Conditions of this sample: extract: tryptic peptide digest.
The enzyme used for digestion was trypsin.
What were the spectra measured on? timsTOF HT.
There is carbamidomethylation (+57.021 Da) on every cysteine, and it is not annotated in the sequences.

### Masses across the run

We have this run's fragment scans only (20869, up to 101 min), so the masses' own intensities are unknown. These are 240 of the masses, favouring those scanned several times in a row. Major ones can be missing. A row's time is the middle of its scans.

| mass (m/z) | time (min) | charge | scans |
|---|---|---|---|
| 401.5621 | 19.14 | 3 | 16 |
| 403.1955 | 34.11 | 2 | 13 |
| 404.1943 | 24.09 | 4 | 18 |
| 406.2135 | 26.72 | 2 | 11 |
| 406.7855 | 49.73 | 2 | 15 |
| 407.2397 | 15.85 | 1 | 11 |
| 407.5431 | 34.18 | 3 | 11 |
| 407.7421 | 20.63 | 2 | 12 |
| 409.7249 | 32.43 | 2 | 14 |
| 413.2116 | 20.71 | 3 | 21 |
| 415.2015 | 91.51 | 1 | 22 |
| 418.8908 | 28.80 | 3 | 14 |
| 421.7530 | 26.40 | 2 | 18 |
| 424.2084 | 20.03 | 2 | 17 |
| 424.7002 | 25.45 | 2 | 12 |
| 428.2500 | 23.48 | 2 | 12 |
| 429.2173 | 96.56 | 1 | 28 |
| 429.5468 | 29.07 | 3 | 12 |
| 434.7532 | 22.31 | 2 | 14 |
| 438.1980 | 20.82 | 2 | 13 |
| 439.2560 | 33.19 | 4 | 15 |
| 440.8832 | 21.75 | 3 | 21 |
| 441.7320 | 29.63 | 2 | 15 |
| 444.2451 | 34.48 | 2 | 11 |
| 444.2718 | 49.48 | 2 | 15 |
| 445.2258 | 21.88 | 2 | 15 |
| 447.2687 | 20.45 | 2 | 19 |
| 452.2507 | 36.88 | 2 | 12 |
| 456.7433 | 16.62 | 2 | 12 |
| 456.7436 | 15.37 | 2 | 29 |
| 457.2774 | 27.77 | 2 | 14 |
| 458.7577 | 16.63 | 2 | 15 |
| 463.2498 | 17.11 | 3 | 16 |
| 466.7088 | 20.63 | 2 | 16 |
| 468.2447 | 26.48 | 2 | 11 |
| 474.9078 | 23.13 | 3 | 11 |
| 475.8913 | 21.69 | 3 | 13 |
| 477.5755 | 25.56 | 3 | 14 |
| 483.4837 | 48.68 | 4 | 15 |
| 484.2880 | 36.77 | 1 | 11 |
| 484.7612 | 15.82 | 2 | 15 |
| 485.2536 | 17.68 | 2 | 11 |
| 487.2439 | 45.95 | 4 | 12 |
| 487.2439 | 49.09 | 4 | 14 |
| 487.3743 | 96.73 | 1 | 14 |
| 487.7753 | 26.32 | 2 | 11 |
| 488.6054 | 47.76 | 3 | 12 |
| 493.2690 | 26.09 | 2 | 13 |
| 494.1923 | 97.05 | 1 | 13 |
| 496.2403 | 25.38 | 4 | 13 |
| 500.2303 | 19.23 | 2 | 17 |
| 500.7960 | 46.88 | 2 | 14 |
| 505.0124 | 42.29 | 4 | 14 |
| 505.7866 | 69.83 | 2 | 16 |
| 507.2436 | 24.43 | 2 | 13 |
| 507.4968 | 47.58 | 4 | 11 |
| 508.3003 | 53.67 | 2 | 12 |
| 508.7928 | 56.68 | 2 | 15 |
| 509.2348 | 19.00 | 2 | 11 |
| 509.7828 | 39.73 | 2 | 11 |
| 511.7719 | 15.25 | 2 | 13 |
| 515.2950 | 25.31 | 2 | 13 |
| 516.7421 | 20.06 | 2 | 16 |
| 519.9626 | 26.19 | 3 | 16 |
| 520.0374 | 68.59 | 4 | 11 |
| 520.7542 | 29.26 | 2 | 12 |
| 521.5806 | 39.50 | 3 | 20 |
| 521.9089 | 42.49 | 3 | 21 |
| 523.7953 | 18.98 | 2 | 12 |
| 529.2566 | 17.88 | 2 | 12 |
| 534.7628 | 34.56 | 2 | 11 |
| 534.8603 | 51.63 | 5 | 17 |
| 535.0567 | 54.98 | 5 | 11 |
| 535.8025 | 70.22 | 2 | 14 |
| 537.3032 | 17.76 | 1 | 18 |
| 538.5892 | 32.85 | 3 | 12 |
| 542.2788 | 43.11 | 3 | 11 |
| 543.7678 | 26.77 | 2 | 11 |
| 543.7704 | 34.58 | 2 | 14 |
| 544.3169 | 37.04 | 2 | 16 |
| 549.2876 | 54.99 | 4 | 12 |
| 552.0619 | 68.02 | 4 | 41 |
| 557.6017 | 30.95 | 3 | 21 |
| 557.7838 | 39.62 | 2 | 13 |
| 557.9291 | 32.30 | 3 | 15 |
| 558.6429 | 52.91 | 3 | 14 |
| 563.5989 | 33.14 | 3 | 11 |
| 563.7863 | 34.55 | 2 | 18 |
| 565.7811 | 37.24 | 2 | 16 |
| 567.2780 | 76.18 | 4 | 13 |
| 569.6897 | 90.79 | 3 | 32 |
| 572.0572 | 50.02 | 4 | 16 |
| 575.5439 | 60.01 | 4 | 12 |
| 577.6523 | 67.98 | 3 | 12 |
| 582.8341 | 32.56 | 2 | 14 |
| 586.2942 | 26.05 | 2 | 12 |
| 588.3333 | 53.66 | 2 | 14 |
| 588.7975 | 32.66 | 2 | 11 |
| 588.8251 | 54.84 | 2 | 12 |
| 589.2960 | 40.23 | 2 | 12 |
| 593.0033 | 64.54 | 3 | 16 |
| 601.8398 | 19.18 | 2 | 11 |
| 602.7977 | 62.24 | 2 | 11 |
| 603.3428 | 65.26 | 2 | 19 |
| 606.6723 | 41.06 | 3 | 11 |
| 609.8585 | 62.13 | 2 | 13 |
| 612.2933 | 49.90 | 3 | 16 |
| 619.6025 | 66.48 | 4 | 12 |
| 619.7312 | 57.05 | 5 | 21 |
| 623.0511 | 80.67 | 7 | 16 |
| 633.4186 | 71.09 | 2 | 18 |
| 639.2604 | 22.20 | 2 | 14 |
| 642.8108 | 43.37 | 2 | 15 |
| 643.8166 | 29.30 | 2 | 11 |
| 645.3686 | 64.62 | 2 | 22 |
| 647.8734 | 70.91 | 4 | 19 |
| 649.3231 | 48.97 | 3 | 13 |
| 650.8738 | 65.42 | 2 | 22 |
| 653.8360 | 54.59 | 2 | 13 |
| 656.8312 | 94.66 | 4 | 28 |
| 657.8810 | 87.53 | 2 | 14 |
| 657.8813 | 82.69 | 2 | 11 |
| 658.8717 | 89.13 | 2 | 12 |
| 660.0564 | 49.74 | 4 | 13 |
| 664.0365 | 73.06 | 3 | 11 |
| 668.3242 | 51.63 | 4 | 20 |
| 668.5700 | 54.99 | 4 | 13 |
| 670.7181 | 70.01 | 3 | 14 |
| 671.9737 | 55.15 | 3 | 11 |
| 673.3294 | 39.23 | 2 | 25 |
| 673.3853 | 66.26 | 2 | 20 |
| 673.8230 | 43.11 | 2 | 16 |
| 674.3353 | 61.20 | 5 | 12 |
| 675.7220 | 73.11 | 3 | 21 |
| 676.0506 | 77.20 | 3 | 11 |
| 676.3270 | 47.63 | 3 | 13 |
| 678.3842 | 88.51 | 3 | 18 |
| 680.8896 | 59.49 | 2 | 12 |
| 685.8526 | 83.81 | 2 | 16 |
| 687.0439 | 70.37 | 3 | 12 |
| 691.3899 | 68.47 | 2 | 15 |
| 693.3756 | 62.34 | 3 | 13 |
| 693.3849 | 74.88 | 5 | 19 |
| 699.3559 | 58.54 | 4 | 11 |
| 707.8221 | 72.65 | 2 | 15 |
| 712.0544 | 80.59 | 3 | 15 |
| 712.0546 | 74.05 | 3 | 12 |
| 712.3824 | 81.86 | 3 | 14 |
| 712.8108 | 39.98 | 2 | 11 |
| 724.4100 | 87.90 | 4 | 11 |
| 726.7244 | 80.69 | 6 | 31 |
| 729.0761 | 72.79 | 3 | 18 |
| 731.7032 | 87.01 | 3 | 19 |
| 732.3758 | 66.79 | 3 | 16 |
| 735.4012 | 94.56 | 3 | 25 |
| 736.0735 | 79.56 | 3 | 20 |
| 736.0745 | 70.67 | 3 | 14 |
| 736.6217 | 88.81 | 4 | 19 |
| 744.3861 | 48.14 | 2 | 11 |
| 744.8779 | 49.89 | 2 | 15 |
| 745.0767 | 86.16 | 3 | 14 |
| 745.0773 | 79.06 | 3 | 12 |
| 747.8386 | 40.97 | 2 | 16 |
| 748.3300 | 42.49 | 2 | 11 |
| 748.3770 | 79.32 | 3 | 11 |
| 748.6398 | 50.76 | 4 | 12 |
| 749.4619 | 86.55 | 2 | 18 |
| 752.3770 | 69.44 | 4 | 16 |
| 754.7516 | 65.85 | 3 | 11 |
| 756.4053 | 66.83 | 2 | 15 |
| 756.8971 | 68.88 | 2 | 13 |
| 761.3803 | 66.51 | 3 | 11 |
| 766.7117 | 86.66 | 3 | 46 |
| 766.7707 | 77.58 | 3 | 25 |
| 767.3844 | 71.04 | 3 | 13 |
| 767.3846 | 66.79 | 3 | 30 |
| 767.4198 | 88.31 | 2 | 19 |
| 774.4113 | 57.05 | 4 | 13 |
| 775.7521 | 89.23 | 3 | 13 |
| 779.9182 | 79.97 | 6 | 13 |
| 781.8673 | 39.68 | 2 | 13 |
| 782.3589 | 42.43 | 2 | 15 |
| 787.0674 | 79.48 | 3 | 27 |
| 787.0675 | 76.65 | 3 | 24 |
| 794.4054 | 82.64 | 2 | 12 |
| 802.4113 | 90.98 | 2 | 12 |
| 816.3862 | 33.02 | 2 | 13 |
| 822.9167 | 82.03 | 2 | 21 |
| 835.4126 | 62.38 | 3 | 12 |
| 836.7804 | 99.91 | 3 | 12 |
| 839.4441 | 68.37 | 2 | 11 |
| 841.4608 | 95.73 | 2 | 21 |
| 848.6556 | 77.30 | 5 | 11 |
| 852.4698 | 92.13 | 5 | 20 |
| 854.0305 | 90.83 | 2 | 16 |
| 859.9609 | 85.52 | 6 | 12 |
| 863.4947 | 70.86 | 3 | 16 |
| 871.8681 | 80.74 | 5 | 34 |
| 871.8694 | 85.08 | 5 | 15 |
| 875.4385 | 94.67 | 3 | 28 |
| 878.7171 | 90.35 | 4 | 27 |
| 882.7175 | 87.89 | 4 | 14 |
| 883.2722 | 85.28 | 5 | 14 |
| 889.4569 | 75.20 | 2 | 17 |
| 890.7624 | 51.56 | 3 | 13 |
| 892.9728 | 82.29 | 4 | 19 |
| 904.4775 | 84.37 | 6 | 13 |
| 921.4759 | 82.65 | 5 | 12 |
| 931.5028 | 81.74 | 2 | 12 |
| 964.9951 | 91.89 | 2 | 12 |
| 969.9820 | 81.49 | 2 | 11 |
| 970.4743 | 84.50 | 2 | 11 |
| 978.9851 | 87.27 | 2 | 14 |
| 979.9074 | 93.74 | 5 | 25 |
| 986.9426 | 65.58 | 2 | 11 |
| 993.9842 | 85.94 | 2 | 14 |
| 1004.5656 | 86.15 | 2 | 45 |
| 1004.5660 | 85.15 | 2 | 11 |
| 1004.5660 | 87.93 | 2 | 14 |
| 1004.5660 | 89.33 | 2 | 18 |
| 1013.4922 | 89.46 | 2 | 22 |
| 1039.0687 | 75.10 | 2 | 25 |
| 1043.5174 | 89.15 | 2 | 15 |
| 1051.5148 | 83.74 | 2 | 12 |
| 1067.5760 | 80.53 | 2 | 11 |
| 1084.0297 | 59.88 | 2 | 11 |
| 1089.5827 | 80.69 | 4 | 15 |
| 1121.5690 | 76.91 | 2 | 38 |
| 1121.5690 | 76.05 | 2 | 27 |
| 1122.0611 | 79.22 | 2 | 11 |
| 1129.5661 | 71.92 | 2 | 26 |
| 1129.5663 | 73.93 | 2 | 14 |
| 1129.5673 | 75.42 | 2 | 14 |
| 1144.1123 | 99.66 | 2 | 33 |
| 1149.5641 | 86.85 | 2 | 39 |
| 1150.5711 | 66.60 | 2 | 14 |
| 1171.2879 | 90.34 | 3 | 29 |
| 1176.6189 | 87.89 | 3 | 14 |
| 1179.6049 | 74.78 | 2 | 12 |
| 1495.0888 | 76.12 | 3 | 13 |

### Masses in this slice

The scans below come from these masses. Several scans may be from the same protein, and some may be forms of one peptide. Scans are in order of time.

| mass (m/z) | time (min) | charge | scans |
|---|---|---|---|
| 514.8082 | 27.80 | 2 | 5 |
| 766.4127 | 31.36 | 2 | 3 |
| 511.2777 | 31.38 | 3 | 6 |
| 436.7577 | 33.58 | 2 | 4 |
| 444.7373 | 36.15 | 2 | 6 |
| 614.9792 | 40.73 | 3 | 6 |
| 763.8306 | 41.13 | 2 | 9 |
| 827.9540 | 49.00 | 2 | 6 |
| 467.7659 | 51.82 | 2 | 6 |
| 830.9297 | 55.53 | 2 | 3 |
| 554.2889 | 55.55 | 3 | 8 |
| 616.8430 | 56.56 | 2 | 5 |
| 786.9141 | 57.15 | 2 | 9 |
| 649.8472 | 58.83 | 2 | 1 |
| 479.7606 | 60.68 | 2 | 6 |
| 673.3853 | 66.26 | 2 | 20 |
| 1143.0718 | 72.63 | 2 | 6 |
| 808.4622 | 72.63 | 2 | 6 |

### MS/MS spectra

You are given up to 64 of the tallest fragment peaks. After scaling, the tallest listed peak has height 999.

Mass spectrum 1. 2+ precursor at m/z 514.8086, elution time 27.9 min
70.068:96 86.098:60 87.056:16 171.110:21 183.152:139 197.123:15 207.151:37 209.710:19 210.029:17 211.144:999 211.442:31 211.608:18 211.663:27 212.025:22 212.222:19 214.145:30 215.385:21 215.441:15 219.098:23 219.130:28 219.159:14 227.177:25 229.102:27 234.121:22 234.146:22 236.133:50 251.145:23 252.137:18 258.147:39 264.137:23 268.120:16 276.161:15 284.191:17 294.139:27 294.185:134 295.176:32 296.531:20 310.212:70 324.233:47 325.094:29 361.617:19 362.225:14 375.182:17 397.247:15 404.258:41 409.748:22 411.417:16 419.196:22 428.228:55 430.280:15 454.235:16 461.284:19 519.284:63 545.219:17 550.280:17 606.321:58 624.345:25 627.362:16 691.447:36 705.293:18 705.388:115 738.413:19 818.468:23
Fragment annotation:
| m/z | ion |
|---|---|
| 404.258 | y3 +TKR |
| 519.284 | y4 +D |
| 606.321 | y5 +S |
| 705.388 | y6 +V |
| 818.468 | y7 +L |
| 409.748 | y7²⁺ |
| 211.144 | b2 +IP |
| 324.233 | b3 +L |
| 251.145 | y4-H2O²⁺ |
| 183.152 | a2 |
| 310.212 | int PLV |
| 397.247 | int PLVS |
| 70.068 | immonium P |
| 86.098 | immonium L/I |
Potential peptides:
1) IPLVSDTKR, probability 98%
Protein: Peroxiredoxin-1 (PRDX1, P0CB50, Gallus gallus)

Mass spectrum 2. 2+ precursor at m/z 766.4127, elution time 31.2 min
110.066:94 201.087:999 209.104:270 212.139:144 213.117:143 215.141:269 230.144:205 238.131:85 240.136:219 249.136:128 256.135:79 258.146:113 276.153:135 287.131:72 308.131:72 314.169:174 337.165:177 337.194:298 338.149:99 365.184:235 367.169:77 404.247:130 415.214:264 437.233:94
Fragment annotation:
| m/z | ion |
|---|---|
| 276.153 | y2 +EK |
| 404.247 | y3 +K |
| 201.087 | b2 +AE |
| 314.169 | b3 +L |
| 415.214 | b4 +T |
| 258.146 | y2-H2O |
Potential peptides:
1) AELTKDLEEVKEK, probability 90%
Protein: Apolipoprotein A-I (APOA1, P08250, Gallus gallus)

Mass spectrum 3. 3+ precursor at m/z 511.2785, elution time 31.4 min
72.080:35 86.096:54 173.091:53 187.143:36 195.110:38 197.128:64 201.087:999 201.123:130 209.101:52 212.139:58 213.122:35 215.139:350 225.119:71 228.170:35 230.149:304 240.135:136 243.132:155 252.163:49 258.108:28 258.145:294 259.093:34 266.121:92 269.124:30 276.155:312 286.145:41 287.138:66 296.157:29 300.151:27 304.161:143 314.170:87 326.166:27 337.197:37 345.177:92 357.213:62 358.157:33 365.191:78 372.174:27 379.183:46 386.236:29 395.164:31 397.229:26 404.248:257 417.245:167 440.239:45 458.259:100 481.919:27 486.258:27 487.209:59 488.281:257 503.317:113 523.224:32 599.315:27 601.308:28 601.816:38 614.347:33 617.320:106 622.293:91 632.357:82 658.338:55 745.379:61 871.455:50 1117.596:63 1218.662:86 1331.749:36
Same neutral mass as scan 2, in a different charge state and at about the same time. Shared peaks include that scan's b2, b3, y2 and y3.
Fragment annotation:
| m/z | ion |
|---|---|
| 276.155 | y2 +EK |
| 404.248 | y3 +K |
| 503.317 | y4 +V |
| 252.163 | y4²⁺ |
| 632.357 | y5 +E |
| 1117.596 | y9 |
| 1218.662 | y10 +T |
| 1331.749 | y11 +L |
| 201.087 | b2 +AE |
| 314.170 | b3 +L |
| 658.338 | b6 +TKD |
| 258.145 | y2-H2O |
| 386.236 | y3-H2O |
| 614.347 | y5-H2O |
| 486.258 | y8-H2O²⁺ |
| 601.308 | y10-NH3²⁺ |
| 296.157 | b3-H2O |
| 173.091 | a2 |
| 187.143 | int LT-CO |
| 197.128 | int LT-H2O |
| 212.139 | int TK-H2O |
| 215.139 | int LT |
| 228.170 | int VK |
| 230.149 | int TK |
| 243.132 | int EL |
| 259.093 | int EE |
| 345.177 | int TKD |
| 357.213 | int KDL |
| 372.174 | int LEE |
| 458.259 | int LTKD |
| 72.080 | immonium V |
| 86.096 | immonium L/I |
Potential peptides:
1) AELTKDLEEVKEK, probability 99%
Protein: Apolipoprotein A-I (APOA1, P08250, Gallus gallus)

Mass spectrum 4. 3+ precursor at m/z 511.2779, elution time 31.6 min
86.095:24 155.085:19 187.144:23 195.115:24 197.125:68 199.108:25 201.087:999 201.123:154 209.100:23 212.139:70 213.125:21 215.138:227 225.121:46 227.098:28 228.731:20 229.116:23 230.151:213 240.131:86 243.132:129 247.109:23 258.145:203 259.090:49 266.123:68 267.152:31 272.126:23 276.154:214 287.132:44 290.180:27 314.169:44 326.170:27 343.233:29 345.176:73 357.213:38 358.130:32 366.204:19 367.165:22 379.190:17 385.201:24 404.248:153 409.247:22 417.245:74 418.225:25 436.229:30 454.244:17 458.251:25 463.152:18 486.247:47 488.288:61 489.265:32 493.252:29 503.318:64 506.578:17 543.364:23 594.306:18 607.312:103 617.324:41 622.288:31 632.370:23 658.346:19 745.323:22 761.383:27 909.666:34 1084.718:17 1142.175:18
The same neutral mass as scan 2, at another charge and at about the same time. Shared peaks include that scan's b2, b3, y2 and y3.
Fragment annotation:
| m/z | ion |
|---|---|
| 276.154 | y2 +EK |
| 404.248 | y3 +K |
| 503.318 | y4 +V |
| 632.370 | y5 +E |
| 201.087 | b2 +AE |
| 314.169 | b3 +L |
| 658.346 | b6 +TKD |
| 258.145 | y2-H2O |
| 486.247 | y8-H2O²⁺ |
| 187.144 | int LT-CO |
| 201.123 | int DL-CO |
| 212.139 | int TK-H2O |
| 215.138 | int LT |
| 225.121 | int EL-H2O |
| 229.116 | int DL |
| 230.151 | int TK |
| 243.132 | int EL |
| 259.090 | int EE |
| 343.233 | int LTK |
| 345.176 | int TKD |
| 357.213 | int KDL |
| 86.095 | immonium L/I |
Potential peptides:
1) AELTKDLEEVKEK, probability 99%
Protein: Apolipoprotein A-I (APOA1, P08250, Gallus gallus)

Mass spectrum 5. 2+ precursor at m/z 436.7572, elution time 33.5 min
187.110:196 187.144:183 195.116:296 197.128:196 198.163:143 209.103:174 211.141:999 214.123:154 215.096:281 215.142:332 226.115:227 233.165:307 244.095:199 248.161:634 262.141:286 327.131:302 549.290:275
Against scan 1, the neutral mass is about 156.10 Da lighter. The peaks in common include that scan's b2. Shifted by that mass: that scan's y3 to 248.161 (y2 here), y6 to 549.290 (y5 here).
Fragment annotation:
| m/z | ion |
|---|---|
| 248.161 | y2 +TK |
| 549.290 | y5 +VSD |
| 211.141 | b2 +IP |
Potential peptides:
1) IPLVSDTK, probability 55%
Protein: Peroxiredoxin-1 (PRDX1, P0CB50, Gallus gallus), if the peptide is right

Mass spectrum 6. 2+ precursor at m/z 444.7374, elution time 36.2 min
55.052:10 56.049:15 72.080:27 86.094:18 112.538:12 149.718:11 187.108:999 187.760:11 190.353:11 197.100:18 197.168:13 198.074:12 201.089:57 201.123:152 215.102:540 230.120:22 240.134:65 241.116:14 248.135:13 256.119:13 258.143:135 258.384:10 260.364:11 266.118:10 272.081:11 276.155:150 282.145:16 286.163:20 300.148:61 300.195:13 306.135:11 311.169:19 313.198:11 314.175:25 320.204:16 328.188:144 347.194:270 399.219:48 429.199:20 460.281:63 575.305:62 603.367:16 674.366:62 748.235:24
Fragment annotation:
| m/z | ion |
|---|---|
| 276.155 | y2 +EK |
| 347.194 | y3 +A |
| 460.281 | y4 +I |
| 575.305 | y5 +D |
| 201.089 | b2 +EA |
| 314.175 | b3 +L |
| 429.199 | b4 +D |
| 258.143 | y2-H2O |
| 86.094 | immonium L/I |
Potential peptides:
1) EALDIAEK, probability 98%
Protein: Zinc fingers and homeoboxes protein 1 (A0A8B9DIR6)

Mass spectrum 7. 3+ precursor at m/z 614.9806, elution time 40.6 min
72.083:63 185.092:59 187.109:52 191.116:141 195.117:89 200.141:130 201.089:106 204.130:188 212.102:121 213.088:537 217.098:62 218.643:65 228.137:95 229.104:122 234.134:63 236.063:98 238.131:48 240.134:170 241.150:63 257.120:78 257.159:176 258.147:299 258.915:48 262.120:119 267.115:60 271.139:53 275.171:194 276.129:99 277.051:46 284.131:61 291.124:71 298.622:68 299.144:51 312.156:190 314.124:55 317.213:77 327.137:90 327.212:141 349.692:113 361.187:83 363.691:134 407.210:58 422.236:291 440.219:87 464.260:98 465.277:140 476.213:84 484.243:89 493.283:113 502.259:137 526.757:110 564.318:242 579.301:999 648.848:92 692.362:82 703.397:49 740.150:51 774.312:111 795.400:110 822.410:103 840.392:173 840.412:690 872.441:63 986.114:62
Fragment annotation:
| m/z | ion |
|---|---|
| 275.171 | y2 +QK |
| 422.236 | y3 +F |
| 493.283 | y4 +A |
| 564.318 | y5 +A |
| 692.362 | y6 +Q |
| 502.259 | y9²⁺ +PDV |
| 327.212 | b3 +RLG |
| 579.301 | b5 +HD |
| 363.691 | b6²⁺ +F |
| 840.412 | b7 +N |
| 526.757 | b9²⁺ +PD |
| 257.159 | y2-H2O |
| 258.147 | y2-NH3 |
| 822.410 | b7-H2O |
| 840.392 | b15-NH3²⁺ |
| 185.092 | int PD-CO |
| 212.102 | int NP |
| 213.088 | int PD |
| 262.120 | int FN |
| 271.139 | int QAA |
| 312.156 | int PDV |
| 72.083 | immonium V |
Potential peptides:
1) RLGHDFNPDVQAAFQK, probability 99%
Protein: Globin domain-containing protein (LOC100515788, A0A8D0K794, Sus scrofa)

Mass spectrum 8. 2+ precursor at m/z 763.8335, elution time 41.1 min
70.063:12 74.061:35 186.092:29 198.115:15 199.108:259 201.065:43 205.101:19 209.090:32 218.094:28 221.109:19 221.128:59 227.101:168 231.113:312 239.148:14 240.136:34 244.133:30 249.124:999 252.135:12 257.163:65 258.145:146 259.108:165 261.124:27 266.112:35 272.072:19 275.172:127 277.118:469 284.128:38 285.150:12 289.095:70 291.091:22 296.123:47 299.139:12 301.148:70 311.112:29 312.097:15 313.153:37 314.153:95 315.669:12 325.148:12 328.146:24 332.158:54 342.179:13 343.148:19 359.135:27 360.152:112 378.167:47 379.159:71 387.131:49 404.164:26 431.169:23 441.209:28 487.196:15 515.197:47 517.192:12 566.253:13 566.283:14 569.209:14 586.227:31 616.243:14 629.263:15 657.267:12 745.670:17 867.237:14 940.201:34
Fragment annotation: nothing assigned
Potential peptides: unassigned

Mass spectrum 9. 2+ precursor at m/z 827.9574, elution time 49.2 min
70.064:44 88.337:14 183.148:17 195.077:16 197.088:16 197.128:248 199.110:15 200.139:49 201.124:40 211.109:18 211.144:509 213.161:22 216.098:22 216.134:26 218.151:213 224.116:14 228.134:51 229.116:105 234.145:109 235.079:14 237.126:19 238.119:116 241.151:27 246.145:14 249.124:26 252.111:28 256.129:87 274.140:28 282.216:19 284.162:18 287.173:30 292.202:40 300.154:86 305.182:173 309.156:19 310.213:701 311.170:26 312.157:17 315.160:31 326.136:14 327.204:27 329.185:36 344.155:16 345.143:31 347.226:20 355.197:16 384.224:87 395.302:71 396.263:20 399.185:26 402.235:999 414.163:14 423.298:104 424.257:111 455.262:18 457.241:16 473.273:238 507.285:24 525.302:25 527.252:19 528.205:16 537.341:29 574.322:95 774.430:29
Fragment annotation:
| m/z | ion |
|---|---|
| 218.151 | y2 +AK |
| 305.182 | y3 +S |
| 402.235 | y4 +P |
| 473.273 | y5 +A |
| 574.322 | y6 +T |
| 774.430 | y8 +SL |
| 211.144 | b2 +IP |
| 310.213 | b3 +V |
| 423.298 | b4 +L |
| 537.341 | b5 +N |
| 200.139 | y2-H2O |
| 201.124 | y2-NH3 |
| 287.173 | y3-H2O |
| 384.224 | y4-H2O |
| 455.262 | y5-H2O |
| 292.202 | b3-H2O |
| 183.148 | a2 |
| 282.216 | a3 |
| 395.302 | a4 |
| 197.128 | int PV |
| 213.161 | int VL |
| 216.098 | int NT |
| 228.134 | int LN |
| 238.119 | int APS-H2O |
| 256.129 | int APS |
| 311.170 | int LNT-H2O |
| 327.204 | int VLN |
| 329.185 | int LNT |
| 344.155 | int NTQ |
| 345.143 | int TQD |
| 424.257 | int PVLN |
| 457.241 | int LNTQ |
| 525.302 | int PVLNT |
| 70.064 | immonium P |
Potential peptides:
1) IPVLNTQDSLTAPSAK, probability 99%
Protein: Histidine-rich glycoprotein (A0A8B9D1P6)

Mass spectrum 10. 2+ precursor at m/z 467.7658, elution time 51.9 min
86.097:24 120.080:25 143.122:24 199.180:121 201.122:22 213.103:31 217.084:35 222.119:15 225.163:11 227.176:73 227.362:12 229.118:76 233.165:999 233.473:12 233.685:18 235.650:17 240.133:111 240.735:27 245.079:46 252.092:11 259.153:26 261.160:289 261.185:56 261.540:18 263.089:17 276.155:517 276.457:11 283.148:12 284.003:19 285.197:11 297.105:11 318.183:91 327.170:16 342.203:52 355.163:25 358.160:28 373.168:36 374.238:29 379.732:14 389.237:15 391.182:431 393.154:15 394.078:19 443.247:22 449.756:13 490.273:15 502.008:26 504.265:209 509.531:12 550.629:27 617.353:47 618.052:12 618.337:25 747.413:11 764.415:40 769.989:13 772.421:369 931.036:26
Fragment annotation:
| m/z | ion |
|---|---|
| 276.155 | y2 +EK |
| 391.182 | y3 +D |
| 504.265 | y4 +I |
| 617.353 | y5 +I |
| 764.415 | y6 +F |
| 318.183 | b3 +GLF |
| 373.168 | y3-H2O |
| 342.203 | int IID |
| 358.160 | int IDE |
| 86.097 | immonium L/I |
| 120.080 | immonium F |
Potential peptides:
1) GLFIIDEK, probability 95%
Protein: Peroxiredoxin-1 (PRDX1, P0CB50, Gallus gallus)

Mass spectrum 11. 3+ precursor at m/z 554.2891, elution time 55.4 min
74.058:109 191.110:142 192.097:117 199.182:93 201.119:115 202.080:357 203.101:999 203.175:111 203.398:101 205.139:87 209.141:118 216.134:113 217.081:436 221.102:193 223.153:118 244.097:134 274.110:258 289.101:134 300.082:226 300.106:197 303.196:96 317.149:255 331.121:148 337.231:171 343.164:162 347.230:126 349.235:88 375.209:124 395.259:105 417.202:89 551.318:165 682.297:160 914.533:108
Fragment annotation:
| m/z | ion |
|---|---|
| 347.230 | y3 +SIK |
| 551.318 | y5 +GF |
| 914.533 | y8 +HIL |
| 203.101 | b2 +TT |
| 343.164 | int NEV |
Potential peptides:
1) TTDSNEVHILGFSIK, probability 65%
Protein: Histidine-rich glycoprotein (A0A8B9D1P6), if the peptide is right

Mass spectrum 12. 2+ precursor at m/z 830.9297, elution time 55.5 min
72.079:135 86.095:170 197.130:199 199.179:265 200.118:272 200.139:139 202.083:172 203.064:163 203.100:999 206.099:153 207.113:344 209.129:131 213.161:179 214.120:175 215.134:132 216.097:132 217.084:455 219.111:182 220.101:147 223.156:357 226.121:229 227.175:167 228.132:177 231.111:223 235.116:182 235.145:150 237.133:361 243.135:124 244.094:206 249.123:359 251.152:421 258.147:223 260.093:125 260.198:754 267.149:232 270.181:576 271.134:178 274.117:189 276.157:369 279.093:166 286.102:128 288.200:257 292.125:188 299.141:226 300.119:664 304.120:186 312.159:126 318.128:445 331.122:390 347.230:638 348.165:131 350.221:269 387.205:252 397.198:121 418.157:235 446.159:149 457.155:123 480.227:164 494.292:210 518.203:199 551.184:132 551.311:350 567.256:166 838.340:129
Fragment annotation:
| m/z | ion |
|---|---|
| 260.198 | y2 +IK |
| 347.230 | y3 +S |
| 494.292 | y4 +F |
| 551.311 | y5 +G |
| 203.100 | b2 +TT |
| 318.128 | b3 +D |
| 300.119 | b3-H2O |
| 274.117 | int GFS-H2O |
| 292.125 | int GFS |
| 331.122 | int SNE |
| 72.079 | immonium V |
| 86.095 | immonium L/I |
Potential peptides:
1) TTDSNEVHILGFSIK, probability 90%
Protein: Histidine-rich glycoprotein (A0A8B9D1P6)

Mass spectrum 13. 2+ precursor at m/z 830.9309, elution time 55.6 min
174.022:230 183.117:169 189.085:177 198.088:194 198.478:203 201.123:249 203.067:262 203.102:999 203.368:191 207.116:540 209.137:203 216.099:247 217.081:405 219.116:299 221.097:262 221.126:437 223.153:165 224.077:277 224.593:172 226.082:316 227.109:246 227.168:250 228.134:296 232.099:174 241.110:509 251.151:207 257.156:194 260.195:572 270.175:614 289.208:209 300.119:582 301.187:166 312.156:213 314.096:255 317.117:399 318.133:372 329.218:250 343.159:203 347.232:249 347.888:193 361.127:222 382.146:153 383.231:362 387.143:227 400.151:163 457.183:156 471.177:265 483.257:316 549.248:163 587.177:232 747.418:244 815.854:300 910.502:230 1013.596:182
Fragment annotation:
| m/z | ion |
|---|---|
| 260.195 | y2 +IK |
| 347.232 | y3 +S |
| 1013.596 | y9 |
| 203.102 | b2 +TT |
| 318.133 | b3 +D |
| 329.218 | y3-H2O |
| 300.119 | b3-H2O |
| 343.159 | int NEV |
Potential peptides:
1) TTDSNEVHILGFSIK, probability 30%
Protein: Histidine-rich glycoprotein (A0A8B9D1P6), if the peptide is right

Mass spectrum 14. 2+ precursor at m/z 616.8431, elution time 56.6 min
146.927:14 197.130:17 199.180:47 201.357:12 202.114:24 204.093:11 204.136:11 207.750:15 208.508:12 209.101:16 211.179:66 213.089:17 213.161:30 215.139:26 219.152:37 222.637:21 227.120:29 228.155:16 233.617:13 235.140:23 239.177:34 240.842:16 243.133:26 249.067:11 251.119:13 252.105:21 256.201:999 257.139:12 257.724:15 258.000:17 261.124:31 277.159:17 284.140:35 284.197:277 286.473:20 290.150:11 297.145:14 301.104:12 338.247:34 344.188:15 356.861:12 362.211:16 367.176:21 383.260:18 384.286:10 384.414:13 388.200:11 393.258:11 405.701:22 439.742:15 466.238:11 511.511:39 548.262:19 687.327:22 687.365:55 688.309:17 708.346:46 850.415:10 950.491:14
Fragment annotation: nothing assigned
Potential peptides: unidentified

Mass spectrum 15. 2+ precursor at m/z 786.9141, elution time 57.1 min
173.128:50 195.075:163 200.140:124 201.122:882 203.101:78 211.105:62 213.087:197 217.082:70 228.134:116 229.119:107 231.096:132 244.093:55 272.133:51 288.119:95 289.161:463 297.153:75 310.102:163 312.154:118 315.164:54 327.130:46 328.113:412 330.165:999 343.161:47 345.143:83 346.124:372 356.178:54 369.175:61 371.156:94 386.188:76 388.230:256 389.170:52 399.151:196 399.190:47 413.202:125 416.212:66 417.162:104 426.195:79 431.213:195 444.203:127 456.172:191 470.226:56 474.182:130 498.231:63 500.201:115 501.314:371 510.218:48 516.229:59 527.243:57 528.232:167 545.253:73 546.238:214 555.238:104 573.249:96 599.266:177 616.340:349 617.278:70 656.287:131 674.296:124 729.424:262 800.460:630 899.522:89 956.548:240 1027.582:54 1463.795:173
Fragment annotation:
| m/z | ion |
|---|---|
| 289.161 | y2 +NR |
| 388.230 | y3 +V |
| 501.314 | y4 +L |
| 616.340 | y5 +D |
| 729.424 | y6 +L |
| 800.460 | y7 +A |
| 899.522 | y8 +V |
| 956.548 | y9 +G |
| 1027.582 | y10 +A |
| 201.122 | b2 +TV |
| 330.165 | b3 +E |
| 431.213 | b4 +T |
| 546.238 | b5 +D |
| 617.278 | b6 +A |
| 674.296 | b7 +G |
| 272.133 | y2-NH3 |
| 312.154 | b3-H2O |
| 413.202 | b4-H2O |
| 528.232 | b5-H2O |
| 599.266 | b6-H2O |
| 656.287 | b7-H2O |
| 173.128 | a2 |
| 203.101 | int ET-CO |
| 211.105 | int VE-H2O |
| 213.087 | int ET-H2O |
| 217.082 | int TD |
| 228.134 | int AGV |
| 229.119 | int VE |
| 231.096 | int ET |
| 244.093 | int DAG |
| 288.119 | int TDA |
| 328.113 | int ETD-H2O |
| 343.161 | int DAGV |
| 346.124 | int ETD |
| 417.162 | int ETDA |
Potential peptides:
1) TVETDAGVALDLVNR, probability 99%
Protein: Histidine-rich glycoprotein (A0A8B9D1P6)

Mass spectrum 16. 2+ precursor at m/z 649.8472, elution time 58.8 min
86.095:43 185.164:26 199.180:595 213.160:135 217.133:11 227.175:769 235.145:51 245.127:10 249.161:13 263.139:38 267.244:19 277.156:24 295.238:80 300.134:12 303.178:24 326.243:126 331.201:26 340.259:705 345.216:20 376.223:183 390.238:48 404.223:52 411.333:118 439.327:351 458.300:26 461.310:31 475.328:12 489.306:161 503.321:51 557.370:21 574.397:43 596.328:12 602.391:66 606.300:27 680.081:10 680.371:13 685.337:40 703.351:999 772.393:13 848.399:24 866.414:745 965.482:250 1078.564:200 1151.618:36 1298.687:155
Fragment annotation: nothing assigned
Potential peptides: unassigned

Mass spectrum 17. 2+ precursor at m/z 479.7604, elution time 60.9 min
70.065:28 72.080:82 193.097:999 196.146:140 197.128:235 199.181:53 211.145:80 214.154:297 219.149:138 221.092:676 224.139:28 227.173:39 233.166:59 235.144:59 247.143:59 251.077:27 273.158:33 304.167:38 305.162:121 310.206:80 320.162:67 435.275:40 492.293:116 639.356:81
Fragment annotation:
| m/z | ion |
|---|---|
| 435.275 | y3 +LFR |
| 492.293 | y4 +G |
| 639.356 | y5 +F |
| 221.092 | b2 +GY |
| 320.162 | b3 +V |
| 305.162 | y2-NH3 |
| 193.097 | a2 |
| 219.149 | int VF-CO |
| 247.143 | int VF |
| 304.167 | int VFG |
| 72.080 | immonium V |
Potential peptides:
1) GYVFGLFR, probability 95%
Protein: Histidine-rich glycoprotein (A0A8B9D1P6)

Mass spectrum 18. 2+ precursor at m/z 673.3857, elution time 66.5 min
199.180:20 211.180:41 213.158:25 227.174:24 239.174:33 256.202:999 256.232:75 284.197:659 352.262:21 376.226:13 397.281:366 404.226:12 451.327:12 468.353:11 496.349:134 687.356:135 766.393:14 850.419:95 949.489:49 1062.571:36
Fragment annotation:
| m/z | ion |
|---|---|
| 404.226 | y3 +TQR |
| 687.356 | y5 +PW |
| 850.419 | y6 +Y |
| 949.489 | y7 +V |
| 397.281 | b4 |
| 496.349 | b5 +V |
| 468.353 | a5 |
| 284.197 | int ALV |
Potential peptides:
1) LALVVYPWTQR, probability 70%
2) LAVLVYPWTQR, probability 20%
Protein: Globin domain-containing protein (LOC100515788, A0A8D0XFA2, Sus scrofa), if the peptide is right

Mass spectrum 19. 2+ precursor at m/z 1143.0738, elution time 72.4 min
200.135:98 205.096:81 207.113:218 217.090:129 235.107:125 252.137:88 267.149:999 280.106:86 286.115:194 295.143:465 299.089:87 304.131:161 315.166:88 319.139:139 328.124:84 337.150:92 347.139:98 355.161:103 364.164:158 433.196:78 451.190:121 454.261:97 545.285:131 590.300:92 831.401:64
Fragment annotation: nothing assigned
Potential peptides: unidentified

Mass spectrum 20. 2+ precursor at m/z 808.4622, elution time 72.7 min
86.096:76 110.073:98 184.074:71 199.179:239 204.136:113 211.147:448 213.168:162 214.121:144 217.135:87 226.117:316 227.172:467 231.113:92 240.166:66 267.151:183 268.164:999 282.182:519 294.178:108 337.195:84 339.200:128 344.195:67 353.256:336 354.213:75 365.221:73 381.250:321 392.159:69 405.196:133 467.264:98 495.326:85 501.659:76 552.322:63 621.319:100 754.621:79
Fragment annotation:
| m/z | ion |
|---|---|
| 294.178 | y2 +FK |
| 365.221 | y3 +A |
| 211.147 | b2 +IP |
| 282.182 | b3 +A |
| 381.250 | b4 +V |
| 353.256 | a4 |
| 268.164 | int PAV |
| 467.264 | int PQLQ |
| 86.096 | immonium L/I |
Potential peptides:
1) IPAVLSGFPQLQAFK, probability 90%
Protein: glutathione transferase (LOC106030435, A0A8B9E433)

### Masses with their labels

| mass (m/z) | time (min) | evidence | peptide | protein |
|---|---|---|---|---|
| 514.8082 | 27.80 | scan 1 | IPLVSDTKR | PRDX1 |
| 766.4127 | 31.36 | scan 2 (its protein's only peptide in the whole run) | AELTKDLEEVKEK | APOA1 (rests on one peptide) |
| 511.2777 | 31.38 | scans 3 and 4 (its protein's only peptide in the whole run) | AELTKDLEEVKEK | APOA1 (rests on one peptide) |
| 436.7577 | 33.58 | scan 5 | IPLVSDTK (uncertain) | PRDX1, if the peptide is right |
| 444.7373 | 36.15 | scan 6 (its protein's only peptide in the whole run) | EALDIAEK | Zinc fingers and homeoboxes protein 1 (A0A8B9DIR6) (rests on one peptide) |
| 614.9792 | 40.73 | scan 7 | RLGHDFNPDVQAAFQK | Globin domain-containing protein (A0A8D0K794) |
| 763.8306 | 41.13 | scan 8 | unassigned | - |
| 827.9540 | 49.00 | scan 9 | IPVLNTQDSLTAPSAK | Histidine-rich glycoprotein (A0A8B9D1P6) |
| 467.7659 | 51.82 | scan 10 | GLFIIDEK | PRDX1 |
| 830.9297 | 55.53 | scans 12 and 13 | TTDSNEVHILGFSIK | Histidine-rich glycoprotein (A0A8B9D1P6) |
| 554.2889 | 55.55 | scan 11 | TTDSNEVHILGFSIK (uncertain) | Histidine-rich glycoprotein (A0A8B9D1P6), if the peptide is right |
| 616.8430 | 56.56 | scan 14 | unassigned | - |
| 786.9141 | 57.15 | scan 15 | TVETDAGVALDLVNR | Histidine-rich glycoprotein (A0A8B9D1P6) |
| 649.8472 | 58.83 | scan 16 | unassigned | - |
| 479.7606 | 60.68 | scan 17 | GYVFGLFR | Histidine-rich glycoprotein (A0A8B9D1P6) |
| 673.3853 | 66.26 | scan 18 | LALVVYPWTQR (uncertain) | Globin domain-containing protein (A0A8D0XFA2), if the peptide is right |
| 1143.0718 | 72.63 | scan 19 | unassigned | - |
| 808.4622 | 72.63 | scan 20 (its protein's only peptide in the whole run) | IPAVLSGFPQLQAFK | glutathione transferase (A0A8B9E433) (rests on one peptide) |

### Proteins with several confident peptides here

- Scans 1 and 10: 2 peptides of Peroxiredoxin-1 (PRDX1, P0CB50, Gallus gallus). These scans cover residues 102-110 and 129-136 of its 199 residues. Scan 5 may belong here too.
- Scans 9, 12, 15 and 17: 4 peptides of Histidine-rich glycoprotein (A0A8B9D1P6). These scans cover residues 31-45, 50-57, 187-201 and 537-552 of its 622 residues. Scans 11 and 13 may belong here too.